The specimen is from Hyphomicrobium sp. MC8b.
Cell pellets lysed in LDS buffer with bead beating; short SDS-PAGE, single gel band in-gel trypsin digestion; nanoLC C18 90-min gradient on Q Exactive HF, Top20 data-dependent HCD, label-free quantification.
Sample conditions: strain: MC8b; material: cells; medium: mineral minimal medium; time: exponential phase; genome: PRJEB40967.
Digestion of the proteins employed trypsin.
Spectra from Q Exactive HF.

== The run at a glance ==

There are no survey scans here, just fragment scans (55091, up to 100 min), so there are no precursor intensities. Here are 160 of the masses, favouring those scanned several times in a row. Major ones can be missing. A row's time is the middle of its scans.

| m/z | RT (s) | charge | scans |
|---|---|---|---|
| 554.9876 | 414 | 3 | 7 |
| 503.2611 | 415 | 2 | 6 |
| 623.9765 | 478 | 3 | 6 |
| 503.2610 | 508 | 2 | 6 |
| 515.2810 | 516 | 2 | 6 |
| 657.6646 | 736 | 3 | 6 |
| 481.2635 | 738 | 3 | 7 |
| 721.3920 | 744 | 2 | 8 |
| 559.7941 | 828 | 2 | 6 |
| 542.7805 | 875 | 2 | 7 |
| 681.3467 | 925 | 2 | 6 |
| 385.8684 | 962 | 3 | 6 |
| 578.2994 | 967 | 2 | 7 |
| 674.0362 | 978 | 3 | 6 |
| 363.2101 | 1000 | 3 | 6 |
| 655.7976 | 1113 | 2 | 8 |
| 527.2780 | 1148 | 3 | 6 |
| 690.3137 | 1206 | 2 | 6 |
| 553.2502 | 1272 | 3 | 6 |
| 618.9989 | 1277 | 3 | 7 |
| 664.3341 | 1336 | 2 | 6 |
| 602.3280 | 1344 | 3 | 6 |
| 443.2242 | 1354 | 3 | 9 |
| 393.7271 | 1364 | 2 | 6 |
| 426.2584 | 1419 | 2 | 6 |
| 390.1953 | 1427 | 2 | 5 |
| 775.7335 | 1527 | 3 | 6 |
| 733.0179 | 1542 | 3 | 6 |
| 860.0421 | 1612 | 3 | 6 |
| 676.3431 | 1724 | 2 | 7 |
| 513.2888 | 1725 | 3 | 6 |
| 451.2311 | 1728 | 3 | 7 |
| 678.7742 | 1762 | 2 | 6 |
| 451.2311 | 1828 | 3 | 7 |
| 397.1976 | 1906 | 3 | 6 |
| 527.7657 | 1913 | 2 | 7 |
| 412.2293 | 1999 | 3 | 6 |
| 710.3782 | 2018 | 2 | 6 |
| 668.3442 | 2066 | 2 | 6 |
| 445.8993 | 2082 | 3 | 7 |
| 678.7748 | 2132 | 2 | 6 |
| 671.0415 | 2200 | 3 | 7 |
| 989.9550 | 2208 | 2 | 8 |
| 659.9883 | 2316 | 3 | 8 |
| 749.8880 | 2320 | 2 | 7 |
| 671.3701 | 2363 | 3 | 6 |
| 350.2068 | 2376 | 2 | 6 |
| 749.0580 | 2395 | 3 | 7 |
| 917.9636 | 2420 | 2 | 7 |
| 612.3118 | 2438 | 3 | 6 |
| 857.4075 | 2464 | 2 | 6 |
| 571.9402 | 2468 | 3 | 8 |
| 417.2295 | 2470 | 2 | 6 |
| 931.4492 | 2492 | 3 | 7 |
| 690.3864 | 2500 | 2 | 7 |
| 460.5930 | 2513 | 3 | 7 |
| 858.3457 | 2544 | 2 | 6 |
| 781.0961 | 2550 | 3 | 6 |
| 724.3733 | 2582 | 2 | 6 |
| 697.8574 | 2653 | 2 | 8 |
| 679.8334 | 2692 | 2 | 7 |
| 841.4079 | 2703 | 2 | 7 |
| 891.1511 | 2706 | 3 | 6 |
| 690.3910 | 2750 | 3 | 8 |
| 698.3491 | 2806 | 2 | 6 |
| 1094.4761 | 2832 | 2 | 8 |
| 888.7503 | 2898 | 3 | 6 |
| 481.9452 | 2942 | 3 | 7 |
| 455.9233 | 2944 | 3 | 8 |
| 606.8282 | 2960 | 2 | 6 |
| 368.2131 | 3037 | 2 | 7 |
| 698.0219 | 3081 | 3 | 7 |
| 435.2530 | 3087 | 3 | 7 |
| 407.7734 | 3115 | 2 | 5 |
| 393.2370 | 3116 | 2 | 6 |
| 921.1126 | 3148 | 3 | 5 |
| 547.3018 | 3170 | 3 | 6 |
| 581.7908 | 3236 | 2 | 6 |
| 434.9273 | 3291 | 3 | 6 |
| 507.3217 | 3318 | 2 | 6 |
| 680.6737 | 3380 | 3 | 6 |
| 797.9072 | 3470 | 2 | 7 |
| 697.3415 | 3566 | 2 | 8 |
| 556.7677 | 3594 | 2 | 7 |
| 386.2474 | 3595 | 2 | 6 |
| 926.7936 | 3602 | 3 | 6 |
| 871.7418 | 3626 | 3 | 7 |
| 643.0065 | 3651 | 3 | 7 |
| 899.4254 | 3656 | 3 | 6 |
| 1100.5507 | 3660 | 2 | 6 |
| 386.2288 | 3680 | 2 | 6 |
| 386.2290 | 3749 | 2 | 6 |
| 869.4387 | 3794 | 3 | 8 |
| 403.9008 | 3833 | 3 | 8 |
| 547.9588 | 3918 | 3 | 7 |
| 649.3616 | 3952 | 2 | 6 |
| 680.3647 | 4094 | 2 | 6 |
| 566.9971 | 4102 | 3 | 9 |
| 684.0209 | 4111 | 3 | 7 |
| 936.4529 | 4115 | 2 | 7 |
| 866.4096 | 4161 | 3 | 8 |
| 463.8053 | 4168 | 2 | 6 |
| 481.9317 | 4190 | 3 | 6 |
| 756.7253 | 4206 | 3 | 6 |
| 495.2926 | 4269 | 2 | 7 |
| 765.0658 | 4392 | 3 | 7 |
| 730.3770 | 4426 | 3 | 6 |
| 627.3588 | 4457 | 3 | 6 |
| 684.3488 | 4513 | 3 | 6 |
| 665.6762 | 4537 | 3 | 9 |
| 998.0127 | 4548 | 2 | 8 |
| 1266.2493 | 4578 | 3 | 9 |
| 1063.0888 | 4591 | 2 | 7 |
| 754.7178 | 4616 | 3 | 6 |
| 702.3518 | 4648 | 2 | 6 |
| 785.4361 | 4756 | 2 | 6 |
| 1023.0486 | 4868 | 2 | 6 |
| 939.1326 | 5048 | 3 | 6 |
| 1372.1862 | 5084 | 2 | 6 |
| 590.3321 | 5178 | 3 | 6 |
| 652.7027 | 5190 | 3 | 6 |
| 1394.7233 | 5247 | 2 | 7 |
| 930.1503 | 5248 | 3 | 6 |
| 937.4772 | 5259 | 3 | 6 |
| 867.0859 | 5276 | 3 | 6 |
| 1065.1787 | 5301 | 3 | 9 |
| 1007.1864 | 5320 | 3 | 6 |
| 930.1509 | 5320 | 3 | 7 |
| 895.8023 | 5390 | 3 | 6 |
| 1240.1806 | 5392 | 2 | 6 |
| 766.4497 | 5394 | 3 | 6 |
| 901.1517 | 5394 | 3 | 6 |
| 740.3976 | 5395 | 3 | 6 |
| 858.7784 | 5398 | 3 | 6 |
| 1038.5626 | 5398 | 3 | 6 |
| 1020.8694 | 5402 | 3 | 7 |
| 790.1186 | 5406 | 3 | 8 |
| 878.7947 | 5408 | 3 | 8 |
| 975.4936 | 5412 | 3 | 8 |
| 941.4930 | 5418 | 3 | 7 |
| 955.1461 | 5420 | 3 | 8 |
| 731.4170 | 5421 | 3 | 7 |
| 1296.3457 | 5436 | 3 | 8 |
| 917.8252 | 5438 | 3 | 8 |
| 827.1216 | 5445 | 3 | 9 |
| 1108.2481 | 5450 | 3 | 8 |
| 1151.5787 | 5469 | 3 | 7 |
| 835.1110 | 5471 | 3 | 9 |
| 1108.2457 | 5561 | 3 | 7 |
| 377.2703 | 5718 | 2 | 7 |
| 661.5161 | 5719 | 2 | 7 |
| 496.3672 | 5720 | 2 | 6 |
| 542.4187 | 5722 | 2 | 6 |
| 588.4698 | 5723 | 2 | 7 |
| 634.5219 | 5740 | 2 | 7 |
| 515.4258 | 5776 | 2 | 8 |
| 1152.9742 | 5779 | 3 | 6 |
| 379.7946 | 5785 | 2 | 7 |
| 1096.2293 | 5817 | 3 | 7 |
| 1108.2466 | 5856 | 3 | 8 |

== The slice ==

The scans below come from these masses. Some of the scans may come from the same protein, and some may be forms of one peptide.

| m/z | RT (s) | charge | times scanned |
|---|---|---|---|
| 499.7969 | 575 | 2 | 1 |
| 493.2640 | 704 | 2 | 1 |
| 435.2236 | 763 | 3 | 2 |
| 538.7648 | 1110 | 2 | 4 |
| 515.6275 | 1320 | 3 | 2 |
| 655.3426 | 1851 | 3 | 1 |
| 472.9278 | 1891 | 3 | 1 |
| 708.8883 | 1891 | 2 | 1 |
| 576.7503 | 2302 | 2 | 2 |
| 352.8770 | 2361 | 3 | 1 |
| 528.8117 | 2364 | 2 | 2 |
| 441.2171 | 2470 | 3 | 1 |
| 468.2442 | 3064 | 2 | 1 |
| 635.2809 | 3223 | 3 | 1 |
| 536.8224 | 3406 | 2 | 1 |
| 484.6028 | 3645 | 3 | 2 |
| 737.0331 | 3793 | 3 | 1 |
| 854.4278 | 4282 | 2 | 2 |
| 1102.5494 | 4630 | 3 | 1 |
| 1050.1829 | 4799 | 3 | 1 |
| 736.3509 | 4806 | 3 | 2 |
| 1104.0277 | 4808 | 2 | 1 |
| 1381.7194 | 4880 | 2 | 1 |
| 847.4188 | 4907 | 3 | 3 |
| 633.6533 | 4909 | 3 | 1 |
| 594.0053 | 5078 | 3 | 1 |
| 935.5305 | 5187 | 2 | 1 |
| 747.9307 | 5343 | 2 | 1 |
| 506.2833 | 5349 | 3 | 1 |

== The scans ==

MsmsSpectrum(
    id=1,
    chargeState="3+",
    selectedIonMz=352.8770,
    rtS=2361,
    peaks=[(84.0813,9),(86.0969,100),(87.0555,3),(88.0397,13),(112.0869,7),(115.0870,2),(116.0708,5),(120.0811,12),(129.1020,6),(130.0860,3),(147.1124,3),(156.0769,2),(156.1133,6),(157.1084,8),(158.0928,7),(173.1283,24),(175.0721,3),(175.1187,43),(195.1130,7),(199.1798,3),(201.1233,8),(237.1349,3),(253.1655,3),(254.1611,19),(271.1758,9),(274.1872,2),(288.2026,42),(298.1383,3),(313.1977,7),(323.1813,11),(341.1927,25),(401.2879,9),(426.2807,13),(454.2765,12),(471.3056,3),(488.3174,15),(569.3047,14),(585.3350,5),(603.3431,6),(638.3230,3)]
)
First choice: RPSLDSIIR
Estimated confidence: 0.99
Alternatives: none
From: Cyclopropane-fatty-acyl-phospholipid synthase (SAMN04488557_4119, A0A1I7NWW7, Hyphomicrobium facile)
Annotated peaks: imm L/I = 86.0969, imm D = 88.0397, imm R-NH3 = 112.0869, y1-H2O = 157.1084, y1-NH3 = 158.0928, internal-SL-CO = 173.1283, y1 = 175.1187, internal-SL = 201.1233, b2-NH3 = 237.1349, b2 = 254.1611, y2-NH3 = 271.1758, y2 = 288.2026, a3 = 313.1977, b3-H2O = 323.1813, b3 = 341.1927, y3 = 401.2879, a4 = 426.2807, b4 = 454.2765, y4 = 488.3174, b5 = 569.3047, y5-H2O = 585.3350, y5 = 603.3431, b6-H2O = 638.3230

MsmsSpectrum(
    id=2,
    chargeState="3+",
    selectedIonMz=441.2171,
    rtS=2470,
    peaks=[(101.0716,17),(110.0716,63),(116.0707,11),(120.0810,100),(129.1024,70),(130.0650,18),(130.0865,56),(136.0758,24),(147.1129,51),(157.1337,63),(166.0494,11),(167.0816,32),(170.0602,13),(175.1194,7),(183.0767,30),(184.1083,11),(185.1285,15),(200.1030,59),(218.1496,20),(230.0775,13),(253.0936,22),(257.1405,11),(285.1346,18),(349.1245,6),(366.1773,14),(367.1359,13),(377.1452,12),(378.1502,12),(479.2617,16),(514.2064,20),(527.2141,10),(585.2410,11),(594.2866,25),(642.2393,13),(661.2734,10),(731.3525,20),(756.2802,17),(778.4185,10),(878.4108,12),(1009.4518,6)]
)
First choice: LAQMFHDNFAK
Estimated confidence: 0.99
Alternatives: none
From: Phosphoenolpyruvate carboxykinase (ATP) (pckA, A0A1I7MV68, Hyphomicrobium facile)
Annotated peaks: imm Q = 101.0716, imm H = 110.0716, imm F = 120.0810, y1-H2O = 129.1024, y1-NH3 = 130.0865, y1 = 147.1129, a2 = 157.1337, b2 = 185.1285, internal-AQ = 200.1030, y2 = 218.1496, internal-DN = 230.0775, internal-HD = 253.0936, internal-FH-CO = 257.1405, internal-FH = 285.1346, y6++ = 366.1773, internal-HDN = 367.1359, internal-DNF = 377.1452, y4 = 479.2617, internal-FHDN = 514.2064, y5 = 594.2866, y6 = 731.3525, y7 = 878.4108, y8 = 1009.4518

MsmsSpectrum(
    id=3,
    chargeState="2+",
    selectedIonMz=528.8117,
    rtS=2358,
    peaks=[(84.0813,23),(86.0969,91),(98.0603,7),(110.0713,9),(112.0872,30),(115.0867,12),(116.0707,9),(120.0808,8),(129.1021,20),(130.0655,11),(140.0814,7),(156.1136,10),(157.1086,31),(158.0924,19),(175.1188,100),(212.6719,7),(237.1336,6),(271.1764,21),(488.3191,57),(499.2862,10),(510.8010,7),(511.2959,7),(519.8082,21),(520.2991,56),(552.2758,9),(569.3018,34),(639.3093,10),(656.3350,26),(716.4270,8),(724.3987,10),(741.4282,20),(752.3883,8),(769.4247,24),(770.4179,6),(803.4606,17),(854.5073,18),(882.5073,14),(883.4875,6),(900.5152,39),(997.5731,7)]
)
Same neutral mass as scan 1, at another charge and at about the same time. Recurring here: that scan's b5, y1 and y4.
First choice: RPSLDSIIR
Estimated confidence: 0.99
Alternatives: none
From: Cyclopropane-fatty-acyl-phospholipid synthase (SAMN04488557_4119, A0A1I7NWW7, Hyphomicrobium facile)
Annotated peaks: imm L/I = 86.0969, imm R-NH3 = 112.0872, y1-H2O = 157.1086, y1-NH3 = 158.0924, y1 = 175.1188, b2-NH3 = 237.1336, y2-NH3 = 271.1764, y4 = 488.3191, p-H2O++ = 519.8082, p-NH3++ = 520.2991, b5-NH3 = 552.2758, b5 = 569.3018, b6-NH3 = 639.3093, b6 = 656.3350, y6 = 716.4270, a7 = 741.4282, b7-NH3 = 752.3883, b7 = 769.4247, y7 = 803.4606, a8 = 854.5073, b8 = 882.5073, y8-NH3 = 883.4875, y8 = 900.5152

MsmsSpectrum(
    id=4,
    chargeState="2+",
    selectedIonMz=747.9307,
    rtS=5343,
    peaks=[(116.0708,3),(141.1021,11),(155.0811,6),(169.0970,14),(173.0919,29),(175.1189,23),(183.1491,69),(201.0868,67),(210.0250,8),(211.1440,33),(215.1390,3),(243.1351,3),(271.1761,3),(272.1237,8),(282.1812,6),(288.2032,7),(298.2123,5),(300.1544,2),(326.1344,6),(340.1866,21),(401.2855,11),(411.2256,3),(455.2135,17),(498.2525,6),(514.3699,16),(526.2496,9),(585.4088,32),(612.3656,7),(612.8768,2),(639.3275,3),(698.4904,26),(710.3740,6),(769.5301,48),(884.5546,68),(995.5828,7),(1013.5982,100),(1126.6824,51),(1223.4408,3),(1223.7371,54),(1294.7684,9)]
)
First choice: AEAPLEDALALLIR
Estimated confidence: 0.99
Alternatives: none
From: Cobaltochelatase subunit CobT (SAMN04488557_3144, A0A1I7NS18, Hyphomicrobium facile)
Annotated peaks: internal-AP-CO = 141.1021, internal-AP = 169.0970, a2 = 173.0919, y1 = 175.1189, internal-PL-CO = 183.1491, b2 = 201.0868, internal-PL = 211.1440, internal-LE-CO = 215.1390, internal-LE = 243.1351, y2-NH3 = 271.1761, b3 = 272.1237, internal-APL = 282.1812, y2 = 288.2032, internal-LAL = 298.2123, internal-DAL = 300.1544, internal-PLE = 340.1866, y3 = 401.2855, internal-EAPL = 411.2256, internal-PLED = 455.2135, y4 = 514.3699, internal-PLEDA = 526.2496, y5 = 585.4088, y11++ = 612.3656, y6 = 698.4904, y7 = 769.5301, y8 = 884.5546, y9-H2O = 995.5828, y9 = 1013.5982, y10 = 1126.6824, y11 = 1223.7371, y12 = 1294.7684

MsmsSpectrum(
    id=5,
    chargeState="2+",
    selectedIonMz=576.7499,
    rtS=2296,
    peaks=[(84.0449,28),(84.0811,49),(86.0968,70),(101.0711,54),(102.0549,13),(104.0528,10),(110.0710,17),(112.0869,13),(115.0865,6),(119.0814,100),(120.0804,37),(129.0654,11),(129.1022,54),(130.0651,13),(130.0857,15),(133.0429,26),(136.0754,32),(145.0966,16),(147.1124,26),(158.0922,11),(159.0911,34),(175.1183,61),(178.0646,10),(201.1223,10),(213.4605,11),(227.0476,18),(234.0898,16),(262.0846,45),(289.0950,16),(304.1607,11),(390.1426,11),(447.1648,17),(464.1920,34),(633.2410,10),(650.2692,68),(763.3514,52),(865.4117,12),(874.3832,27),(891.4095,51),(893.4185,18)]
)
First choice: TC[Carbamidomethyl]QLWC[Carbamidomethyl]ER
Estimated confidence: 0.99
Alternatives: none
From: Cyclopropane-fatty-acyl-phospholipid synthase (SAMN04488557_4119, A0A1I7NWW7, Hyphomicrobium facile)
Annotated peaks: imm E-H2O = 84.0449, imm L/I = 86.0968, imm Q = 101.0711, imm E = 102.0549, imm R-NH3 = 112.0869, imm C(cam) = 133.0429, y1-NH3 = 158.0922, imm W = 159.0911, y1 = 175.1183, a2 = 234.0898, b2 = 262.0846, internal-C[Carbamidomethyl]Q = 289.0950, y2 = 304.1607, b3 = 390.1426, y3-NH3 = 447.1648, y3 = 464.1920, y4-NH3 = 633.2410, y4 = 650.2692, y5 = 763.3514, y6-NH3 = 874.3832, y6 = 891.4095

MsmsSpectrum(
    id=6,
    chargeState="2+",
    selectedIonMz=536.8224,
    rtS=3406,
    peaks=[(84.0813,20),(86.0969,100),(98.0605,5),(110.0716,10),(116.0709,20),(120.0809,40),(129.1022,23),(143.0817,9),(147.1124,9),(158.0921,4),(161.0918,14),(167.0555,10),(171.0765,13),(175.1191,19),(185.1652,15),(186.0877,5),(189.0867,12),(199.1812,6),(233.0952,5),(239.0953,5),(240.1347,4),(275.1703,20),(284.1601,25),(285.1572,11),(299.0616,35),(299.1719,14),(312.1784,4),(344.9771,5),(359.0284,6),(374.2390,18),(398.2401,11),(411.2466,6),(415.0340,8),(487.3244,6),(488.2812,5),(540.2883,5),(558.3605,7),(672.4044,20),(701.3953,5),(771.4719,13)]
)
First choice: STLVNALVGAK
Estimated confidence: 0.99
Alternatives: none
From: GTPase Era (era, A0A1I7N239, Hyphomicrobium facile)
Annotated peaks: imm K-NH3 = 84.0813, imm L/I = 86.0969, y1-H2O = 129.1022, y1 = 147.1124, internal-NA-CO = 158.0921, a2 = 161.0918, b2-H2O = 171.0765, internal-NA = 186.0877, b2 = 189.0867, y3 = 275.1703, b3-H2O = 284.1601, internal-VNA = 285.1572, internal-NAL = 299.1719, y4 = 374.2390, internal-LVNA = 398.2401, y5 = 487.3244, y6 = 558.3605, y7 = 672.4044, y8 = 771.4719

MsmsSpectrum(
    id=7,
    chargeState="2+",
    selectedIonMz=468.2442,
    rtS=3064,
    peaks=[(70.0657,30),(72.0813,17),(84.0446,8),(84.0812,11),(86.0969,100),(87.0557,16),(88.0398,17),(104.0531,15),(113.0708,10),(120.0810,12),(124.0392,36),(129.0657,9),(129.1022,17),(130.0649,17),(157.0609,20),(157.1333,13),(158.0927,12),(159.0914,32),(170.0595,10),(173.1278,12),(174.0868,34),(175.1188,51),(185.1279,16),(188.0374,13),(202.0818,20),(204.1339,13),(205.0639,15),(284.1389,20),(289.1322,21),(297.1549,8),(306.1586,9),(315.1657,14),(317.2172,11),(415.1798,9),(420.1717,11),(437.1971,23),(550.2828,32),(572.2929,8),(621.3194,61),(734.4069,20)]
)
First choice: NSLALMMR
Estimated confidence: 0.99
Alternatives: none
From: a variant or close relative of Cobaltochelatase subunit CobT (SAMN04488557_3144, A0A1I7NS18, Hyphomicrobium facile)
Annotated peaks: imm L/I = 86.0969, a1 = 87.0557, imm M = 104.0531, internal-LA-CO = 157.1333, y1-NH3 = 158.0927, a2 = 174.0868, y1 = 175.1188, internal-LA = 185.1279, b2 = 202.0818, y2-NH3 = 289.1322, b3-H2O = 297.1549, y2 = 306.1586, b3 = 315.1657, y3-NH3 = 420.1717, y3 = 437.1971, y4 = 550.2828, y5 = 621.3194, y6 = 734.4069

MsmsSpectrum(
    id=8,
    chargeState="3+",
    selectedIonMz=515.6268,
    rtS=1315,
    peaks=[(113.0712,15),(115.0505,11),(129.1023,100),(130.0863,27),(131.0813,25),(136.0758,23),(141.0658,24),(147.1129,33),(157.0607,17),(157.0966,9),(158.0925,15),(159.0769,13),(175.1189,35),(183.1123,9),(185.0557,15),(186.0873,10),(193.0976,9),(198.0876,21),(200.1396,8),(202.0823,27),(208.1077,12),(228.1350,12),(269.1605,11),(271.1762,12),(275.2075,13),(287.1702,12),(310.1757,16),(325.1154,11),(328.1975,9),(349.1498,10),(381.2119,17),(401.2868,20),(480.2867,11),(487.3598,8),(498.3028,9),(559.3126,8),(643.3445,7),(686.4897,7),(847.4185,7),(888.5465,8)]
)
First choice: GTGVLNDSDAKIVKK
Estimated confidence: 0.99
Alternatives: none
From: Large ribosomal subunit protein bL35 (rpmI, A0A1I7MU68, Hyphomicrobium facile)
Annotated peaks: y1-H2O = 129.1023, y1-NH3 = 130.0863, a2 = 131.0813, b2-H2O = 141.0658, y1 = 147.1129, b2 = 159.0769, b3-H2O = 198.0876, y2 = 275.2075, y4 = 487.3598, y10++ = 559.3126, y6 = 686.4897, y8 = 888.5465

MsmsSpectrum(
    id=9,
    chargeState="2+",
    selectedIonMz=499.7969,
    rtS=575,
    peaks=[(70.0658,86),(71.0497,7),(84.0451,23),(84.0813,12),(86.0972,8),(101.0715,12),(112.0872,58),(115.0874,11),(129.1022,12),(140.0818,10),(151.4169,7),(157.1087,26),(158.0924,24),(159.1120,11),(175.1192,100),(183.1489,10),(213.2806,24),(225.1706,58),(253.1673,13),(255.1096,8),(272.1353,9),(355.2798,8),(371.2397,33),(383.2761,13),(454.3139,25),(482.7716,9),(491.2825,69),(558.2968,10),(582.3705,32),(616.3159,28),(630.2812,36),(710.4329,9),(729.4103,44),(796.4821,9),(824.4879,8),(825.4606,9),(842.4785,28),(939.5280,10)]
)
First choice: RLLAQQNR
Estimated confidence: 0.99
Alternatives: none
From: Cobaltochelatase subunit CobT (SAMN04488557_3144, A0A1I7NS18, Hyphomicrobium facile)
Annotated peaks: imm Q-NH3 = 84.0451, imm L/I = 86.0972, imm Q = 101.0715, imm R-NH3 = 112.0872, y1-H2O = 157.1087, y1-NH3 = 158.0924, y1 = 175.1192, b2-NH3 = 253.1673, y2-NH3 = 272.1353, a3 = 355.2798, b3 = 383.2761, b4 = 454.3139, p-NH3++ = 491.2825, b5 = 582.3705, y5 = 616.3159, b6 = 710.4329, y6 = 729.4103, y7-NH3 = 825.4606, y7 = 842.4785

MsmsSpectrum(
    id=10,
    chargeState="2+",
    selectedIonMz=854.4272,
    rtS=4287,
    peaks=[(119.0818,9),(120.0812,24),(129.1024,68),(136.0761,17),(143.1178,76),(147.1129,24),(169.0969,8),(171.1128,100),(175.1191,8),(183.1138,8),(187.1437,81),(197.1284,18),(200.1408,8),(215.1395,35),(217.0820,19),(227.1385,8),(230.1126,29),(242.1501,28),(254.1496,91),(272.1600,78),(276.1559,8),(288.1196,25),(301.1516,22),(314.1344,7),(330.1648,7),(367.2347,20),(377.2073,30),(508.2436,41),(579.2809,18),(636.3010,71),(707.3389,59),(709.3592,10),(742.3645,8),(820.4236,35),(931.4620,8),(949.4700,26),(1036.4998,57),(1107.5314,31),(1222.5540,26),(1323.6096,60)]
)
First choice: AVTITDASELAGAMTEK
Estimated confidence: 0.99
Alternatives: none
From: Cobaltochelatase subunit CobT (SAMN04488557_3144, A0A1I7NS18, Hyphomicrobium facile)
Annotated peaks: y1-H2O = 129.1024, a2 = 143.1178, y1 = 147.1129, b2 = 171.1128, internal-TI-CO = 187.1437, internal-TI-H2O = 197.1284, internal-TI = 215.1395, internal-TD = 217.0820, internal-LAG = 242.1501, b3-H2O = 254.1496, b3 = 272.1600, y2 = 276.1559, internal-TDA = 288.1196, internal-ITD = 330.1648, b4-H2O = 367.2347, y3 = 377.2073, y4 = 508.2436, y5 = 579.2809, y6 = 636.3010, y7 = 707.3389, y8 = 820.4236, y9-H2O = 931.4620, y9 = 949.4700, y10 = 1036.4998, y11 = 1107.5314, y12 = 1222.5540, y13 = 1323.6096

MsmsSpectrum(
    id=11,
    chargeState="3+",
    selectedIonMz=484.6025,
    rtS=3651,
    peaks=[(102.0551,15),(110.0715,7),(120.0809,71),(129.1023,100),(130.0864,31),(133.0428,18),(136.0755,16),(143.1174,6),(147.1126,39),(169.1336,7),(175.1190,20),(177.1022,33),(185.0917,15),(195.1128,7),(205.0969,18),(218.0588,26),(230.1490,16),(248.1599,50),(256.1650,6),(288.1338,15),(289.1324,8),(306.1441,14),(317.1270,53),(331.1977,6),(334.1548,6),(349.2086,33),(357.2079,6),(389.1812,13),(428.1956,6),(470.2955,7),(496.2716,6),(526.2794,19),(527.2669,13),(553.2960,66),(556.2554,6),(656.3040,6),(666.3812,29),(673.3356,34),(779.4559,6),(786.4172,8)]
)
First choice: C[Carbamidomethyl]GVKVEILGFTTK
Estimated confidence: 0.99
Alternatives: none
From: Cobaltochelatase subunit CobT (SAMN04488557_3144, A0A1I7NS18, Hyphomicrobium facile)
Annotated peaks: imm E = 102.0551, imm F = 120.0809, y1-H2O = 129.1023, y1-NH3 = 130.0864, a1 = 133.0428, y1 = 147.1126, internal-GF-CO = 177.1022, internal-GF = 205.0969, b2 = 218.0588, y2-H2O = 230.1490, y2 = 248.1599, internal-GFT-H2O = 288.1338, a3 = 289.1324, internal-GFT = 306.1441, b3 = 317.1270, y3-H2O = 331.1977, y3 = 349.2086, b4-NH3 = 428.1956, internal-KVEI = 470.2955, y4 = 496.2716, b5-H2O = 526.2794, b5-NH3 = 527.2669, y5 = 553.2960, b6-NH3 = 656.3040, y6 = 666.3812, b6 = 673.3356, b7 = 786.4172

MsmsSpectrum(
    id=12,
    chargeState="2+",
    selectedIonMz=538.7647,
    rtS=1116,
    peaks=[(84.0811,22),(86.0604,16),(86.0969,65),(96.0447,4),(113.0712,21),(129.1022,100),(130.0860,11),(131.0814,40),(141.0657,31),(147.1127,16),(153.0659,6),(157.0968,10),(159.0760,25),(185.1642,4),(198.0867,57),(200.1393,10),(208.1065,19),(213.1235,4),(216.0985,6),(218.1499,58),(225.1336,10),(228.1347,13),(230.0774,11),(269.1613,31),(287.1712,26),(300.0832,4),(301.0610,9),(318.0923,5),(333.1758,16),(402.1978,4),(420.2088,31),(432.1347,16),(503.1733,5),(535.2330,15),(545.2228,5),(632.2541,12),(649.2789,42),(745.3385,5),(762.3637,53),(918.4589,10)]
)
Compared with scan 8, this peptide measures about 468.34 Da lighter. Shared peaks include scan 8's b2 and y1. Shifted by that mass: that scan's y6 to 218.1499 (y2 here), y8 to 420.2088 (y4 here).
First choice: GTGVLNDSDAK
Estimated confidence: 0.99
Alternatives: none
From: Large ribosomal subunit protein bL35 (rpmI, A0A1I7MU68, Hyphomicrobium facile)
Annotated peaks: imm K-NH3 = 84.0811, imm L/I = 86.0969, y1-H2O = 129.1022, y1-NH3 = 130.0860, a2 = 131.0814, b2-H2O = 141.0657, y1 = 147.1127, internal-GV = 157.0968, b2 = 159.0760, b3-H2O = 198.0867, y2-H2O = 200.1393, b3 = 216.0985, y2 = 218.1499, internal-LN = 228.1347, internal-ND = 230.0774, internal-DSD-H2O = 300.0832, internal-DSD = 318.0923, y3 = 333.1758, y4-H2O = 402.1978, y4 = 420.2088, internal-NDSD = 432.1347, y5 = 535.2330, y6-NH3 = 632.2541, y6 = 649.2789, y7-NH3 = 745.3385, y7 = 762.3637, y9 = 918.4589

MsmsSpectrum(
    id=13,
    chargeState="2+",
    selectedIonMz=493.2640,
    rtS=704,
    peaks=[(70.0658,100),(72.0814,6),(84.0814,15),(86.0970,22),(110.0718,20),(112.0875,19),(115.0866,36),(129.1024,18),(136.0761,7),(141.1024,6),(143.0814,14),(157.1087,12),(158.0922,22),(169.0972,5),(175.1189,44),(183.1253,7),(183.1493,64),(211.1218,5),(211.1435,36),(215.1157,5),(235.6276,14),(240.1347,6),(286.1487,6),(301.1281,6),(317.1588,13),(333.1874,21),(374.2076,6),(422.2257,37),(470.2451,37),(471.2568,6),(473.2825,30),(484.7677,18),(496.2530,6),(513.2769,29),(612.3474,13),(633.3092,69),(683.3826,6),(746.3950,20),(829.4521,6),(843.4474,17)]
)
First choice: AAPLYHGTR
Estimated confidence: 0.99
Alternatives: none
From: Phosphoenolpyruvate carboxykinase (ATP) (pckA, A0A1I7MV68, Hyphomicrobium facile)
Annotated peaks: imm P = 70.0658, imm L/I = 86.0970, imm H = 110.0718, imm R-NH3 = 112.0875, a2 = 115.0866, imm Y = 136.0761, internal-AP-CO = 141.1024, b2 = 143.0814, y1-H2O = 157.1087, y1-NH3 = 158.0922, internal-AP = 169.0972, y1 = 175.1189, internal-PL-CO = 183.1493, internal-PL = 211.1435, y4++ = 235.6276, b3 = 240.1347, internal-YH = 301.1281, y5++ = 317.1588, y3 = 333.1874, internal-PLY = 374.2076, y7++ = 422.2257, y4 = 470.2451, y5 = 633.3092, y6 = 746.3950, y7 = 843.4474

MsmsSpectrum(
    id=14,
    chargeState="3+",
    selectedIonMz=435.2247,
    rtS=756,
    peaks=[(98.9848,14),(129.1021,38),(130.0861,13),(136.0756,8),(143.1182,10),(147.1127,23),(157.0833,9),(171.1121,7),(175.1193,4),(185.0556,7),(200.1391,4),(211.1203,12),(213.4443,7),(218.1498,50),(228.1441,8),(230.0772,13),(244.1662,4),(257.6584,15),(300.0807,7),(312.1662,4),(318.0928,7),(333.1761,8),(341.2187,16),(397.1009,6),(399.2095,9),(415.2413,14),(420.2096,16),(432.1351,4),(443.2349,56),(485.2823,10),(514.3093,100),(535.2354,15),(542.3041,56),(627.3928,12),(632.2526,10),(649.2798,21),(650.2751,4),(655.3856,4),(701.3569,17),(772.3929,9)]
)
Relative to scan 12, this peptide measures about 227.14 Da heavier. Recurring here: scan 12's y1, y2, y3, y4, y5 and y6. Shifted by that mass: that scan's b3 to 443.2349 (b5 here).
First choice: ARGTGVLNDSDAK
Estimated confidence: 0.99
Alternatives: none
From: Large ribosomal subunit protein bL35 (rpmI, A0A1I7MU68, Hyphomicrobium facile)
Annotated peaks: y1-H2O = 129.1021, y1-NH3 = 130.0861, y1 = 147.1127, y2-H2O = 200.1391, b2-NH3 = 211.1203, y2 = 218.1498, b2 = 228.1441, internal-ND = 230.0772, internal-DSD-H2O = 300.0807, internal-DSD = 318.0928, y3 = 333.1761, a5 = 415.2413, y4 = 420.2096, internal-NDSD = 432.1351, b5 = 443.2349, a6 = 514.3093, y5 = 535.2354, b6 = 542.3041, a7 = 627.3928, y6-NH3 = 632.2526, y6 = 649.2798, b7 = 655.3856

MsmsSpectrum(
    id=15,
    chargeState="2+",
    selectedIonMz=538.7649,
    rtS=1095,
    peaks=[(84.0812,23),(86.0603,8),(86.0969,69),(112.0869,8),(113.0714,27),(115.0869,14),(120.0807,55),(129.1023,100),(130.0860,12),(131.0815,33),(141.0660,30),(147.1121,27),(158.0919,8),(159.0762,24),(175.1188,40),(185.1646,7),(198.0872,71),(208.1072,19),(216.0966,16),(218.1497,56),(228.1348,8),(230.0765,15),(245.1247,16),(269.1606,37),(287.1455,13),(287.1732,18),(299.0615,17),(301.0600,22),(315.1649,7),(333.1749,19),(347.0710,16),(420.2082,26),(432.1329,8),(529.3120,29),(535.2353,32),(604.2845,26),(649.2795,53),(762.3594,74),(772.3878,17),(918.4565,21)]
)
Same precursor as scan 12 and at about the same time. Recurring here: scan 12's y1, y2, y3, y4, y5, y6, y7 and y9.
First choice: GTGVLNDSDAK
Estimated confidence: 0.99
Alternatives: none
From: Large ribosomal subunit protein bL35 (rpmI, A0A1I7MU68, Hyphomicrobium facile)
Annotated peaks: imm K-NH3 = 84.0812, imm L/I = 86.0969, y1-H2O = 129.1023, y1-NH3 = 130.0860, a2 = 131.0815, b2-H2O = 141.0660, y1 = 147.1121, b2 = 159.0762, b3-H2O = 198.0872, b3 = 216.0966, y2 = 218.1497, internal-LN = 228.1348, internal-ND = 230.0765, a4 = 287.1732, b4 = 315.1649, y3 = 333.1749, y4 = 420.2082, internal-NDSD = 432.1329, y5 = 535.2353, y6 = 649.2795, y7 = 762.3594, y9 = 918.4565

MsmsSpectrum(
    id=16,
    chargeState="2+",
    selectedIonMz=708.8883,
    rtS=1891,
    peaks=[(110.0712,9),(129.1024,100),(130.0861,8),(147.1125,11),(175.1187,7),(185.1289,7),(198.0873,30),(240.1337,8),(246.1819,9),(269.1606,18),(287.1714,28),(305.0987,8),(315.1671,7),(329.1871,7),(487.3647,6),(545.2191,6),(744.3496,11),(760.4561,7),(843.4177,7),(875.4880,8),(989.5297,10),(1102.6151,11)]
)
Compared with scan 15, the neutral mass is about 340.25 Da heavier. Recurring here: scan 15's b4 and y1. Moved by the same mass: scan 15's y4 to 760.4561 (y7 here), y5 to 875.4880 (y8 here), y6 to 989.5297 (y9 here), y7 to 1102.6151 (y10 here).
First choice: GTGVLNDSDAKIVK
Estimated confidence: 0.99
Alternatives: none
From: Large ribosomal subunit protein bL35 (rpmI, A0A1I7MU68, Hyphomicrobium facile)
Annotated peaks: y1-H2O = 129.1024, y1-NH3 = 130.0861, y1 = 147.1125, b3-H2O = 198.0873, y2 = 246.1819, a4 = 287.1714, b4 = 315.1671, y4 = 487.3647, b8 = 744.3496, y7 = 760.4561, y8 = 875.4880, y9 = 989.5297, y10 = 1102.6151

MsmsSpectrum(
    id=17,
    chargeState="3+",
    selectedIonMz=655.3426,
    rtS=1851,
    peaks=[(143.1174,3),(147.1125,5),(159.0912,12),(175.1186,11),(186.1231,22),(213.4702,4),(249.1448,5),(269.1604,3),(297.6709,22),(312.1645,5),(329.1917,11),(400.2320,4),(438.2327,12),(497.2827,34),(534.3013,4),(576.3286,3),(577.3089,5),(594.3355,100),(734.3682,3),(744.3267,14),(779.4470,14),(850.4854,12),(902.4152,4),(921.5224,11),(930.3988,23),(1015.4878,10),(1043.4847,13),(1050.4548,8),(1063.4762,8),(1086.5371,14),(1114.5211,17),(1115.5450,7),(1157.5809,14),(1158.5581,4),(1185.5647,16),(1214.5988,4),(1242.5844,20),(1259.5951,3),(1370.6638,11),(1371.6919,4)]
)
First choice: none found

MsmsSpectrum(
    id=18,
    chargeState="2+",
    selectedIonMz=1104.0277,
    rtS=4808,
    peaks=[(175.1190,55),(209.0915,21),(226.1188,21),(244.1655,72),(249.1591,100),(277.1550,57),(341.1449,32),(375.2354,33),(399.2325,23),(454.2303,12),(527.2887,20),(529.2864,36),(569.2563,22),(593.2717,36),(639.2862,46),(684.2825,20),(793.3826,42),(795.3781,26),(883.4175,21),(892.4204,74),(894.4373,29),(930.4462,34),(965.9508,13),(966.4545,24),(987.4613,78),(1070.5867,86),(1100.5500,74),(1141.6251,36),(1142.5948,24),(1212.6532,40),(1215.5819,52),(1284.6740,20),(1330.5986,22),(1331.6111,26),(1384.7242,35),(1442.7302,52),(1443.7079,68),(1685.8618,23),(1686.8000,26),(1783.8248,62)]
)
First choice: YIFPGGELDDIGHSIAAM[Oxidation]ER
Estimated confidence: 0.99
Alternatives: none
From: Cyclopropane-fatty-acyl-phospholipid synthase (SAMN04488557_4119, A0A1I7NWW7, Hyphomicrobium facile)
Annotated peaks: y1 = 175.1190, a2 = 249.1591, b2 = 277.1550, internal-PGGE = 341.1449, internal-PGGEL = 454.2303, internal-PGGELD = 569.2563, y5 = 593.2717, y7 = 793.3826, y17-H2O++ = 883.4175, y17++ = 892.4204, y8 = 930.4462, y18++ = 965.9508, y18++ 13C = 966.4545, y9 = 987.4613, y10 = 1100.5500, y11 = 1215.5819, y12 = 1330.5986, y12 13C = 1331.6111, y13 = 1443.7079, y17 = 1783.8248

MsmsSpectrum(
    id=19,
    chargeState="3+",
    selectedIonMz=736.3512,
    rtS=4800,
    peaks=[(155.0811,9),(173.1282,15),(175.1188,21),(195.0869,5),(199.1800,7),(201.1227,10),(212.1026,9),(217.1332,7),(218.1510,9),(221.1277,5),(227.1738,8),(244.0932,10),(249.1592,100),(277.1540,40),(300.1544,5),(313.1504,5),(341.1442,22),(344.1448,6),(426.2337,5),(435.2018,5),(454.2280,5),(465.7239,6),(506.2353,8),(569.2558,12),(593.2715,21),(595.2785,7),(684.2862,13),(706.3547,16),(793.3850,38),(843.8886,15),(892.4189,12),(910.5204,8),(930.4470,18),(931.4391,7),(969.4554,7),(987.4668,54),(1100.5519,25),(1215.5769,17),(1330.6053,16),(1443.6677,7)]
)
Same neutral mass as scan 18, in a different charge state and at about the same time. Shared peaks include scan 18's y5, y7, y8, y9, y10, y11, y12 and y17++.
First choice: YIFPGGELDDIGHSIAAM[Oxidation]ER
Estimated confidence: 0.99
Alternatives: none
From: Cyclopropane-fatty-acyl-phospholipid synthase (SAMN04488557_4119, A0A1I7NWW7, Hyphomicrobium facile)
Annotated peaks: internal-PG = 155.0811, internal-SI-CO = 173.1282, y1 = 175.1188, internal-GH = 195.0869, internal-SI = 201.1227, internal-PGG = 212.1026, internal-GGE = 244.0932, a2 = 249.1592, b2 = 277.1540, internal-GEL = 300.1544, internal-PGGE = 341.1442, internal-LDD = 344.1448, internal-PGGEL = 454.2280, y8++ = 465.7239, internal-PGGELD = 569.2558, y5 = 593.2715, y17+++ = 595.2785, y6 = 706.3547, y7 = 793.3850, y16++ = 843.8886, y17++ = 892.4189, y8 = 930.4470, y9-H2O = 969.4554, y9 = 987.4668, y10 = 1100.5519, y11 = 1215.5769, y12 = 1330.6053

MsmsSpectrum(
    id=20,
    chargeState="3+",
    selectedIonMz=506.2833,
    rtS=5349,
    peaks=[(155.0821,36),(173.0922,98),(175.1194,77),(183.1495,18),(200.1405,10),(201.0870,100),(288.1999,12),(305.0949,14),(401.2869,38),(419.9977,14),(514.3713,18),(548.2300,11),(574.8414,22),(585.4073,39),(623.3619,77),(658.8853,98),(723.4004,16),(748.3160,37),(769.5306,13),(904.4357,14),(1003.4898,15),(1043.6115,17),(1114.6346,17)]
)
Compared with scan 4, this peptide measures about 21.98 Da heavier. The peaks in common include that scan's b2, y1, y2, y3, y4, y5 and y7. Moved by the same mass, divided by the ion's charge: that scan's y11++ to 623.3619.
First choice: AEAPLEDALALLIR with a sodium ion in place of a proton (+21.982 Da); the site is not settled
Estimated confidence: 0.90
Alternatives: none
From: Cobaltochelatase subunit CobT (SAMN04488557_3144, A0A1I7NS18, Hyphomicrobium facile)
Annotated peaks: a2 = 173.0922, y1 = 175.1194, b2 = 201.0870, y2 = 288.1999, y3 = 401.2869, y4 = 514.3713, internal-PLE[Cation:Na]DA = 548.2300, y10++ = 574.8414, y5 = 585.4073, y11++ = 623.3619, y12++ = 658.8853, y13++ = 723.4004, b7 = 748.3160, y7 = 769.5306

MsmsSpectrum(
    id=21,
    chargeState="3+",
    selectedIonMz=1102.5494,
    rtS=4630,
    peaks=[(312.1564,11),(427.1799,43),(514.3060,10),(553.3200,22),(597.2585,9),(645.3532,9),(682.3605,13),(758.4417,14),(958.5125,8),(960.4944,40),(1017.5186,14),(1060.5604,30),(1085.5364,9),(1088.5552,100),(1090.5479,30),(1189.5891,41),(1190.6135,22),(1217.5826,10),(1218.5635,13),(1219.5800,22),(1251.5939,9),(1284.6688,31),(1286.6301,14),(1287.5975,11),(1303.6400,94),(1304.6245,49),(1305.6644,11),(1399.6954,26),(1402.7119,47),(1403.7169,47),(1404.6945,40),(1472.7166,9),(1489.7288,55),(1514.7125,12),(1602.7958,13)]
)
First choice: RILMMISDGAPVDDSTLSVNSGSYLEQHLR isolated at M+1
Estimated confidence: 0.99
Alternatives: none
From: a variant or close relative of Cobaltochelatase subunit CobT (SAMN04488557_3144, A0A1I7NS18, Hyphomicrobium facile)
Annotated peaks: internal-PVD = 312.1564, internal-PVDD = 427.1799, y4 = 553.3200, b5 = 645.3532, y5 = 682.3605, b6 = 758.4417, y7 = 958.5125, b8 = 960.4944, b9 = 1017.5186, a10 = 1060.5604, y9-NH3 = 1085.5364, b10 = 1088.5552, y10 = 1189.5891, b12 = 1284.6688, y11-NH3 = 1286.6301, y11 = 1303.6400, b13 = 1399.6954, y12 = 1402.7119, y12 13C = 1403.7169, y13-NH3 = 1472.7166, y13 = 1489.7288, b14 = 1514.7125, y14 = 1602.7958

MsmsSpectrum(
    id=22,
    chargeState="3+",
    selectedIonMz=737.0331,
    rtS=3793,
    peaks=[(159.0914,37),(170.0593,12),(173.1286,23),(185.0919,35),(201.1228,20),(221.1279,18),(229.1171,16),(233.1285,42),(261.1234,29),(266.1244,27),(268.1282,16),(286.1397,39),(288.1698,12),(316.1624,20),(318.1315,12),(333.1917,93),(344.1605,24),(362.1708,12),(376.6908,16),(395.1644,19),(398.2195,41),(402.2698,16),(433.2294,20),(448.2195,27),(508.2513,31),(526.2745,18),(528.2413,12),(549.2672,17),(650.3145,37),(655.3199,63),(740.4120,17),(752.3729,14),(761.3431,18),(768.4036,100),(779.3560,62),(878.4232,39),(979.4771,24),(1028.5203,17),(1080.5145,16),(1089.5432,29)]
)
First choice: FLHQELPYTTTVETTDWK
Estimated confidence: 0.99
Alternatives: none
From: GTPase Era (era, A0A1I7N239, Hyphomicrobium facile)
Annotated peaks: imm W = 159.0914, internal-TV-CO = 173.1286, internal-TV = 201.1228, internal-VE = 229.1171, internal-PY-CO = 233.1285, internal-PY = 261.1234, internal-HQ = 266.1244, y2-NH3 = 316.1624, internal-TTD = 318.1315, y2 = 333.1917, internal-PYT-H2O = 344.1605, internal-PYT = 362.1708, internal-HQE = 395.1644, b3 = 398.2195, b7++ = 433.2294, y3 = 448.2195, internal-LHQE = 508.2513, b4 = 526.2745, y4 = 549.2672, y5 = 650.3145, b5 = 655.3199, a6 = 740.4120, y6-H2O = 761.3431, b6 = 768.4036, y6 = 779.3560, y7 = 878.4232, y8 = 979.4771, b8 = 1028.5203, y9 = 1080.5145

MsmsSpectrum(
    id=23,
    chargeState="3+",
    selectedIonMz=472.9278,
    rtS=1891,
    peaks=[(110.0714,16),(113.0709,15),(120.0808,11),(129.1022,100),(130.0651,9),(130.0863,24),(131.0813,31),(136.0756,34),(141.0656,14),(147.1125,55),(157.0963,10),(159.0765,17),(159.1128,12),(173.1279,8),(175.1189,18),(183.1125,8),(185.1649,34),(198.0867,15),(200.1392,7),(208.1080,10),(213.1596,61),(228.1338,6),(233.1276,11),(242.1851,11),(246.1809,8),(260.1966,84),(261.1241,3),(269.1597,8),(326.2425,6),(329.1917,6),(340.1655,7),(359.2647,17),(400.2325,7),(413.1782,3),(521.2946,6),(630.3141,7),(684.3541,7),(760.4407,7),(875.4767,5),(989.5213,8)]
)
Same neutral mass as scan 16, in a different charge state and at about the same time. Shared peaks include that scan's y1, y2, y8 and y9.
First choice: GTGVLNDSDAKIVK
Estimated confidence: 0.90
Alternatives: none
From: Large ribosomal subunit protein bL35 (rpmI, A0A1I7MU68, Hyphomicrobium facile)
Annotated peaks: y1-H2O = 129.1022, y1-NH3 = 130.0863, a2 = 131.0813, b2-H2O = 141.0656, y1 = 147.1125, b2 = 159.0765, b3-H2O = 198.0867, y2 = 246.1809, y3 = 359.2647, y8 = 875.4767, y9 = 989.5213

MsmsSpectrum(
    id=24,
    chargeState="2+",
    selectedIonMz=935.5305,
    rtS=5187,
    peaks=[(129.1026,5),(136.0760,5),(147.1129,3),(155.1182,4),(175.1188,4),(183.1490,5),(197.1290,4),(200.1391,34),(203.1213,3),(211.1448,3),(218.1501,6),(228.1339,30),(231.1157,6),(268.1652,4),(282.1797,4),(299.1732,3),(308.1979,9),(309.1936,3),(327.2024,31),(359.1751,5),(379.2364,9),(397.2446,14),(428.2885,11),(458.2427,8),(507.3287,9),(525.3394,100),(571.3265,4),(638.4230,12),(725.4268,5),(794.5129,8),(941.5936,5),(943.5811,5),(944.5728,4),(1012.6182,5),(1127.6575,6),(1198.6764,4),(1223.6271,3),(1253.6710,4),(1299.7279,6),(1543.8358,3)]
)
First choice: NIVMLTADAFGVLPPIAK
Estimated confidence: 0.99
Alternatives: none
From: Phosphoenolpyruvate carboxykinase (ATP) (pckA, A0A1I7MV68, Hyphomicrobium facile)
Annotated peaks: y1-H2O = 129.1026, y1 = 147.1129, internal-LP-CO = 183.1490, a2 = 200.1391, internal-VM-CO = 203.1213, internal-LP = 211.1448, y2 = 218.1501, b2 = 228.1339, internal-VM = 231.1157, internal-PIA = 282.1797, internal-LPP = 308.1979, b3-H2O = 309.1936, b3 = 327.2024, internal-PPIA = 379.2364, y4 = 428.2885, b4 = 458.2427, y5 = 525.3394, b5 = 571.3265, y6 = 638.4230, y8 = 794.5129, y10 = 1012.6182, y12 = 1198.6764, y13 = 1299.7279

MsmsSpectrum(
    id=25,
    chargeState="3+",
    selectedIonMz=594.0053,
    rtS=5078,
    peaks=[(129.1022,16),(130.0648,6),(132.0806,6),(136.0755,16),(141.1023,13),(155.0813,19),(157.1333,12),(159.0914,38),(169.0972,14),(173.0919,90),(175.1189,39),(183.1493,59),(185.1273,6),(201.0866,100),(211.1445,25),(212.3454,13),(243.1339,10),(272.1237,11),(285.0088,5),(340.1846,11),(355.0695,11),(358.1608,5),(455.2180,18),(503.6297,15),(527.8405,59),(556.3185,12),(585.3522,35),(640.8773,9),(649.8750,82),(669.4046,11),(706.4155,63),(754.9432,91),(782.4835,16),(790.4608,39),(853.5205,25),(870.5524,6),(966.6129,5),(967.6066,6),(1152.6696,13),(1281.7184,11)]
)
Compared with scan 4, this peptide measures about 285.15 Da heavier. The peaks in common include scan 4's b2, b3 and y1. Shifted by that mass, divided by the ion's charge: scan 4's y5 to 870.5524 (y7 here), y11++ to 754.9432 (y13++ here).
First choice: AEAPLEDALALLIRER
Estimated confidence: 0.99
Alternatives: none
From: Cobaltochelatase subunit CobT (SAMN04488557_3144, A0A1I7NS18, Hyphomicrobium facile)
Annotated peaks: internal-AP-CO = 141.1023, internal-AL-CO = 157.1333, internal-AP = 169.0972, a2 = 173.0919, y1 = 175.1189, internal-PL-CO = 183.1493, internal-AL = 185.1273, b2 = 201.0866, internal-PL = 211.1445, internal-LE = 243.1339, b3 = 272.1237, internal-PLE = 340.1846, internal-LED = 358.1608, y13+++ = 503.6297, y9++ = 527.8405, y4-NH3 = 556.3185, y10++ = 585.3522, y11++ = 649.8750, y5-NH3 = 669.4046, y12++ = 706.4155, y13++ = 754.9432, y6-NH3 = 782.4835, y14++ = 790.4608, y7-NH3 = 853.5205, y7 = 870.5524, y8-NH3 = 966.6129, y10-NH3 = 1152.6696, y11-NH3 = 1281.7184

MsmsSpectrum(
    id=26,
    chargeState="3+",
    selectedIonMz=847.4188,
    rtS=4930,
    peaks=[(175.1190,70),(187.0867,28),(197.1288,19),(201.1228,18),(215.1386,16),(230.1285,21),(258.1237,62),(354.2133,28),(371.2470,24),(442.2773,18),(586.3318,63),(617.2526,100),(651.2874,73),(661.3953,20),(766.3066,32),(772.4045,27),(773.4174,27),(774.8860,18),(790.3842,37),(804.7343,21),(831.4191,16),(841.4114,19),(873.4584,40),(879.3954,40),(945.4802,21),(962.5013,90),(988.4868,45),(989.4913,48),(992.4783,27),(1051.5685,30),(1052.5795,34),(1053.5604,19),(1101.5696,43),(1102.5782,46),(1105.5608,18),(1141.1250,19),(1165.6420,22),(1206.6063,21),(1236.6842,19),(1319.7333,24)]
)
First choice: ERDTDFRDTVVTLLLDNSGSMR
Estimated confidence: 0.90
Alternatives: none
From: Cobaltochelatase subunit CobT (SAMN04488557_3144, A0A1I7NS18, Hyphomicrobium facile)
Annotated peaks: y1 = 175.1190, internal-TL-H2O = 197.1288, internal-TV = 201.1228, internal-TL = 215.1386, b5 = 617.2526, y6 = 651.2874, y7 = 766.3066, b13++ = 774.8860, b14++ = 831.4191, p-H2O+++ = 841.4114, y8 = 879.3954, b16++ = 945.4802, y17++ = 962.5013, y9 = 992.4783, y10 = 1105.5608, y11 = 1206.6063

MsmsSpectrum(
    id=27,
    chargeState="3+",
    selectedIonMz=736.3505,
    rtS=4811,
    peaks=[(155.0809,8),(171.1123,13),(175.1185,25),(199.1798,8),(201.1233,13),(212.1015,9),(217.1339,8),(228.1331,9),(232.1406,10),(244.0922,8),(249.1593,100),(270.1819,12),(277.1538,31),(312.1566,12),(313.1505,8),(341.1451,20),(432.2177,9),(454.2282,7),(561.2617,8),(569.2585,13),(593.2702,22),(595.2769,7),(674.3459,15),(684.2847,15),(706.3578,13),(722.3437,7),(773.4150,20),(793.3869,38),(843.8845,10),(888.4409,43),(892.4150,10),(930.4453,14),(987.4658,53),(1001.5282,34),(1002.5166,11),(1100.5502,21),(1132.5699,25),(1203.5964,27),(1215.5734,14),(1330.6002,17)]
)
The same precursor as scan 19 and at about the same time. Recurring here: scan 19's y8, y9, y10, y11, y12, y16++, y17++ and y17+++.
First choice: YIFPGGELDDIGHSIAAM[Oxidation]ER
Estimated confidence: 0.99
Alternatives: none
From: Cyclopropane-fatty-acyl-phospholipid synthase (SAMN04488557_4119, A0A1I7NWW7, Hyphomicrobium facile)
Annotated peaks: internal-PG = 155.0809, y1 = 175.1185, internal-SI = 201.1233, internal-PGG = 212.1015, internal-GGE = 244.0922, a2 = 249.1593, b2 = 277.1538, internal-PGGE = 341.1451, internal-PGGEL = 454.2282, internal-PGGELD = 569.2585, y5 = 593.2702, y17+++ = 595.2769, y6 = 706.3578, y13++ = 722.3437, y7 = 793.3869, y16++ = 843.8845, y17++ = 892.4150, y8 = 930.4453, y9 = 987.4658, y10 = 1100.5502, y11 = 1215.5734, y12 = 1330.6002
Probably mixed in: IGVAMIDVLEAEGR/2 at m/z 736.89, with b2 = 171.1123, y2 = 232.1406, b3 = 270.1819, y4 = 432.2177, y5 = 561.2617, y6 = 674.3459, y7 = 773.4150, y8 = 888.4409, y9 = 1001.5282, y10 = 1132.5699, y11 = 1203.5964

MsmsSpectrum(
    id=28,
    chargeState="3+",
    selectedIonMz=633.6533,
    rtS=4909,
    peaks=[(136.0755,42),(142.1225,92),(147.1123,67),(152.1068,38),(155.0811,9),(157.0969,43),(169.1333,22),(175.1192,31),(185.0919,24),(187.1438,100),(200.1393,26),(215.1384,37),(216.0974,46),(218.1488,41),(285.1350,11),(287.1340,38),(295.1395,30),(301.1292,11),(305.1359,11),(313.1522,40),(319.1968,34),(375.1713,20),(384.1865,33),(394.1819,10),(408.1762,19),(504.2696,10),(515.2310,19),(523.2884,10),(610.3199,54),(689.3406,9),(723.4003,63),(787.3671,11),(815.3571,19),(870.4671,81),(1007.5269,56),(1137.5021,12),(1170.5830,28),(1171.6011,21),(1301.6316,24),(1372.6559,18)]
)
First choice: LTPSQAMYHFLSGFTAK
Estimated confidence: 0.99
Alternatives: none
From: Phosphoenolpyruvate carboxykinase (ATP) (pckA, A0A1I7MV68, Hyphomicrobium facile)
Annotated peaks: imm Y = 136.0755, y1 = 147.1123, internal-PS-CO = 157.0969, internal-PS = 185.0919, a2 = 187.1438, y2-H2O = 200.1393, b2 = 215.1384, internal-SQ = 216.0974, y2 = 218.1488, internal-HF = 285.1350, internal-SQA = 287.1340, internal-PSQ-H2O = 295.1395, internal-YH = 301.1292, internal-PSQ = 313.1522, y3 = 319.1968, internal-PSQA = 384.1865, y9++ = 504.2696, y5 = 523.2884, y6 = 610.3199, y7 = 723.4003, y8 = 870.4671, y9 = 1007.5269, y10 = 1170.5830, y11 = 1301.6316, y12 = 1372.6559

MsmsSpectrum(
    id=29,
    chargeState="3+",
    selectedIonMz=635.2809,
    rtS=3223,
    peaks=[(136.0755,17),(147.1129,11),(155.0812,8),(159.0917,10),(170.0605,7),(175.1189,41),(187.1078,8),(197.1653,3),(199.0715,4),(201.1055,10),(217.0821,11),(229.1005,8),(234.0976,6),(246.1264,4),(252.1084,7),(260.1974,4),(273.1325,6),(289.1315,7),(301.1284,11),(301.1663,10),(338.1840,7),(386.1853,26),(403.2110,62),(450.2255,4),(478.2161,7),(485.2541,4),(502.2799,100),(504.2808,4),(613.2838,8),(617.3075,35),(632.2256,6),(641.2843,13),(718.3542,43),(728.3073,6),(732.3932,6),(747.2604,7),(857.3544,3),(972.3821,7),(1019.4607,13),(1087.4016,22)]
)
First choice: GPWHYSEDDVTDVPMR
Estimated confidence: 0.99
Alternatives: none
From: GTPase Era (era, A0A1I7N239, Hyphomicrobium facile)
Annotated peaks: imm Y = 136.0755, b2 = 155.0812, imm W = 159.0917, y1 = 175.1189, internal-SE-H2O = 199.0715, internal-PM-CO = 201.1055, internal-SE = 217.0821, internal-PM = 229.1005, internal-HY-CO = 273.1325, y2-NH3 = 289.1315, internal-HY = 301.1284, y3-NH3 = 386.1853, y3 = 403.2110, a4 = 450.2255, b4 = 478.2161, y4-NH3 = 485.2541, y4 = 502.2799, a5 = 613.2838, y5 = 617.3075, b5 = 641.2843, y6 = 718.3542, b6 = 728.3073, b7 = 857.3544, b8 = 972.3821, b9 = 1087.4016

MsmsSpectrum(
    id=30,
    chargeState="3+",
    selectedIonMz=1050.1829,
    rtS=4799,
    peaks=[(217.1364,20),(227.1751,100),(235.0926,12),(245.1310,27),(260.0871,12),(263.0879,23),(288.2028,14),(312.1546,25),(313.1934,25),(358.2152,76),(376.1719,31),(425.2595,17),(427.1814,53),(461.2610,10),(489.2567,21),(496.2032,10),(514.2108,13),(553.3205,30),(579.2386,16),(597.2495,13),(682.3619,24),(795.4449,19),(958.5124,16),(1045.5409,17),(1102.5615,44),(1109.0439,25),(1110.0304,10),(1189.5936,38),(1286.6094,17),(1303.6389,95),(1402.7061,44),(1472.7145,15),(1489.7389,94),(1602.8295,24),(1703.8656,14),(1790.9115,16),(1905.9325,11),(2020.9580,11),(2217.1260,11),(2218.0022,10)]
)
First choice: ILMMISDGAPVDDSTLSVNSGSYLEQHLR
Estimated confidence: 0.99
Alternatives: none
From: a variant or close relative of Cobaltochelatase subunit CobT (SAMN04488557_3144, A0A1I7NS18, Hyphomicrobium facile)
Annotated peaks: internal-LM-CO = 217.1364, b2 = 227.1751, internal-MM-CO = 235.0926, internal-LM = 245.1310, internal-SDG = 260.0871, internal-MM = 263.0879, y2 = 288.2028, internal-PVD = 312.1546, b3 = 358.2152, internal-LMM = 376.1719, y3 = 425.2595, internal-PVDD = 427.1814, a4 = 461.2610, b4 = 489.2567, internal-PVDDS = 514.2108, y4 = 553.3205, y5 = 682.3619, y6 = 795.4449, y7 = 958.5124, y8 = 1045.5409, y9 = 1102.5615, y20++ = 1109.0439, y10 = 1189.5936, y11-NH3 = 1286.6094, y11 = 1303.6389, y12 = 1402.7061, y13-NH3 = 1472.7145, y13 = 1489.7389, y14 = 1602.8295, y15 = 1703.8656, y16 = 1790.9115, y17 = 1905.9325, y18 = 2020.9580

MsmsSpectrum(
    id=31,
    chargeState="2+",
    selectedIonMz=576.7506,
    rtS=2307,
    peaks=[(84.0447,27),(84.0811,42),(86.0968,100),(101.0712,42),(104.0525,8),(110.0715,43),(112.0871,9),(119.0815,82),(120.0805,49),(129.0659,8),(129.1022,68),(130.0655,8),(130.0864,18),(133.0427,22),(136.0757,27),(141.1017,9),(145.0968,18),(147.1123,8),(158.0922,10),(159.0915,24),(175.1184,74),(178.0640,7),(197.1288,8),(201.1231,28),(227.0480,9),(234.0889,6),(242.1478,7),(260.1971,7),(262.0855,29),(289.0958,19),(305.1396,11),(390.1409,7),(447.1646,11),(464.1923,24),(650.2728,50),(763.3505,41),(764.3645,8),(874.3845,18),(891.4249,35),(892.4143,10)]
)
The same precursor as scan 5 and at about the same time. Recurring here: scan 5's b2, b3, y1, y3, y4, y5 and y6.
First choice: TC[Carbamidomethyl]QLWC[Carbamidomethyl]ER
Estimated confidence: 0.99
Alternatives: none
From: Cyclopropane-fatty-acyl-phospholipid synthase (SAMN04488557_4119, A0A1I7NWW7, Hyphomicrobium facile)
Annotated peaks: imm E-H2O = 84.0447, imm L/I = 86.0968, imm Q = 101.0712, imm R-NH3 = 112.0871, imm C(cam) = 133.0427, y1-NH3 = 158.0922, imm W = 159.0915, y1 = 175.1184, a2 = 234.0889, internal-QL = 242.1478, b2 = 262.0855, internal-C[Carbamidomethyl]Q = 289.0958, b3 = 390.1409, y3-NH3 = 447.1646, y3 = 464.1923, y4 = 650.2728, y5 = 763.3505, y6-NH3 = 874.3845, y6 = 891.4249

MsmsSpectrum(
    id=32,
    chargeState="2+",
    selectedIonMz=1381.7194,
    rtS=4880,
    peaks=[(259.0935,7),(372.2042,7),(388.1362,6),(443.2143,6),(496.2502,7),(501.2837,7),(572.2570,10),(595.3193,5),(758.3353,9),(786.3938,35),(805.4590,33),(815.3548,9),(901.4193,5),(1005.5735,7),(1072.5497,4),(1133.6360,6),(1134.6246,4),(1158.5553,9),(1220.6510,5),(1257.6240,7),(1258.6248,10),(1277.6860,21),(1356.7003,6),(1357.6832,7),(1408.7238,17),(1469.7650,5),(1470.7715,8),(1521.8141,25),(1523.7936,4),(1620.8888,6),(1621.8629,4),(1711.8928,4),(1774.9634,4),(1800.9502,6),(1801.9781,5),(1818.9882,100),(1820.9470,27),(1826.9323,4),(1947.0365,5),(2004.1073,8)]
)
First choice: ALEEEWGKPAVLM[Oxidation]GSGASIPIVTSFR isolated at M+1
Estimated confidence: 0.55
Alternatives: none
Annotated peaks: internal-WGK = 372.2042, internal-EEE = 388.1362, b4 = 443.2143, b5 = 572.2570, b6 = 758.3353, b7 = 815.3548, y18-H2O = 1800.9502, y18-NH3 = 1801.9781, y18 = 1818.9882, y19 = 1947.0365, y20 = 2004.1073

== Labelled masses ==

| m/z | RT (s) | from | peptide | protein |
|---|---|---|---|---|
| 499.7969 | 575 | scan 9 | RLLAQQNR | Cobaltochelatase subunit CobT (A0A1I7NS18) |
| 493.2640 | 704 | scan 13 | AAPLYHGTR | pckA |
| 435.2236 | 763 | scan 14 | ARGTGVLNDSDAK | rpmI |
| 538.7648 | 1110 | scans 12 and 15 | GTGVLNDSDAK | rpmI |
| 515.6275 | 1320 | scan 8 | GTGVLNDSDAKIVKK | rpmI |
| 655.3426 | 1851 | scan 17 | unlabelled | - |
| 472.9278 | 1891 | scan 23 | GTGVLNDSDAKIVK | rpmI |
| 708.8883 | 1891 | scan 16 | GTGVLNDSDAKIVK | rpmI |
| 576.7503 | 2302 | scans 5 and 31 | TC[Carbamidomethyl]QLWC[Carbamidomethyl]ER | Cyclopropane-fatty-acyl-phospholipid synthase (A0A1I7NWW7) |
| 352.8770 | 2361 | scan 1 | RPSLDSIIR | Cyclopropane-fatty-acyl-phospholipid synthase (A0A1I7NWW7) |
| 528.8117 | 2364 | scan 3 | RPSLDSIIR | Cyclopropane-fatty-acyl-phospholipid synthase (A0A1I7NWW7) |
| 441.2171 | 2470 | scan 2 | LAQMFHDNFAK | pckA |
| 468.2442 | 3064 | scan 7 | NSLALMMR | a variant or close relative of Cobaltochelatase subunit CobT (A0A1I7NS18) |
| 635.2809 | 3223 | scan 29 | GPWHYSEDDVTDVPMR | era |
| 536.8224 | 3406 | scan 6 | STLVNALVGAK | era |
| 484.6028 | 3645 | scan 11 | C[Carbamidomethyl]GVKVEILGFTTK | Cobaltochelatase subunit CobT (A0A1I7NS18) |
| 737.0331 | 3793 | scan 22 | FLHQELPYTTTVETTDWK | era |
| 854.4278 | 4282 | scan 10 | AVTITDASELAGAMTEK | Cobaltochelatase subunit CobT (A0A1I7NS18) |
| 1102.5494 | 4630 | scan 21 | RILMMISDGAPVDDSTLSVNSGSYLEQHLR isolated at M+1 | a variant or close relative of Cobaltochelatase subunit CobT (A0A1I7NS18) |
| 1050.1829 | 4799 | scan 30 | ILMMISDGAPVDDSTLSVNSGSYLEQHLR | a variant or close relative of Cobaltochelatase subunit CobT (A0A1I7NS18) |
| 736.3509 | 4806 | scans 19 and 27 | YIFPGGELDDIGHSIAAM[Oxidation]ER | Cyclopropane-fatty-acyl-phospholipid synthase (A0A1I7NWW7) |
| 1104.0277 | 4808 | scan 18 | YIFPGGELDDIGHSIAAM[Oxidation]ER | Cyclopropane-fatty-acyl-phospholipid synthase (A0A1I7NWW7) |
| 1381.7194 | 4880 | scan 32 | ALEEEWGKPAVLM[Oxidation]GSGASIPIVTSFR isolated at M+1 (uncertain) | - |
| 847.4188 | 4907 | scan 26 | ERDTDFRDTVVTLLLDNSGSMR | Cobaltochelatase subunit CobT (A0A1I7NS18) |
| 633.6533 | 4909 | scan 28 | LTPSQAMYHFLSGFTAK | pckA |
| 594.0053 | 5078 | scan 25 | AEAPLEDALALLIRER | Cobaltochelatase subunit CobT (A0A1I7NS18) |
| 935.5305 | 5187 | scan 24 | NIVMLTADAFGVLPPIAK | pckA |
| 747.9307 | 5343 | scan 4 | AEAPLEDALALLIR | Cobaltochelatase subunit CobT (A0A1I7NS18) |
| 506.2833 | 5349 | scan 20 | AEAPLEDALALLIR + a sodium ion in place of a proton (+21.982 Da) (site open) | Cobaltochelatase subunit CobT (A0A1I7NS18) |

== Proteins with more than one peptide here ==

- Scans 1, 3, 5, 18, 19, 27 and 31: 3 peptides of Cyclopropane-fatty-acyl-phospholipid synthase (SAMN04488557_4119, A0A1I7NWW7, Hyphomicrobium facile). These scans cover residues 63-71, 333-352 and 370-377 of its 439 residues.
- Scans 2, 13, 24 and 28: 4 peptides of Phosphoenolpyruvate carboxykinase (ATP) (pckA, A0A1I7MV68, Hyphomicrobium facile). These scans cover residues 167-175, 346-380 and 508-518 of its 541 residues.
- Scans 4, 7, 9, 10, 11, 20, 21, 25, 26 and 30: 9 peptides of Cobaltochelatase subunit CobT (SAMN04488557_3144, A0A1I7NS18, Hyphomicrobium facile) or of its close relatives.
- Scans 6, 22 and 29: 3 peptides of GTPase Era (era, A0A1I7N239, Hyphomicrobium facile). These scans cover residues 32-42, 186-201 and 215-232 of its 312 residues.
- Scans 8, 12, 14, 15, 16 and 23: 4 peptides of Large ribosomal subunit protein bL35 (rpmI, A0A1I7MU68, Hyphomicrobium facile). These scans cover residues 44-60 of its 66 residues.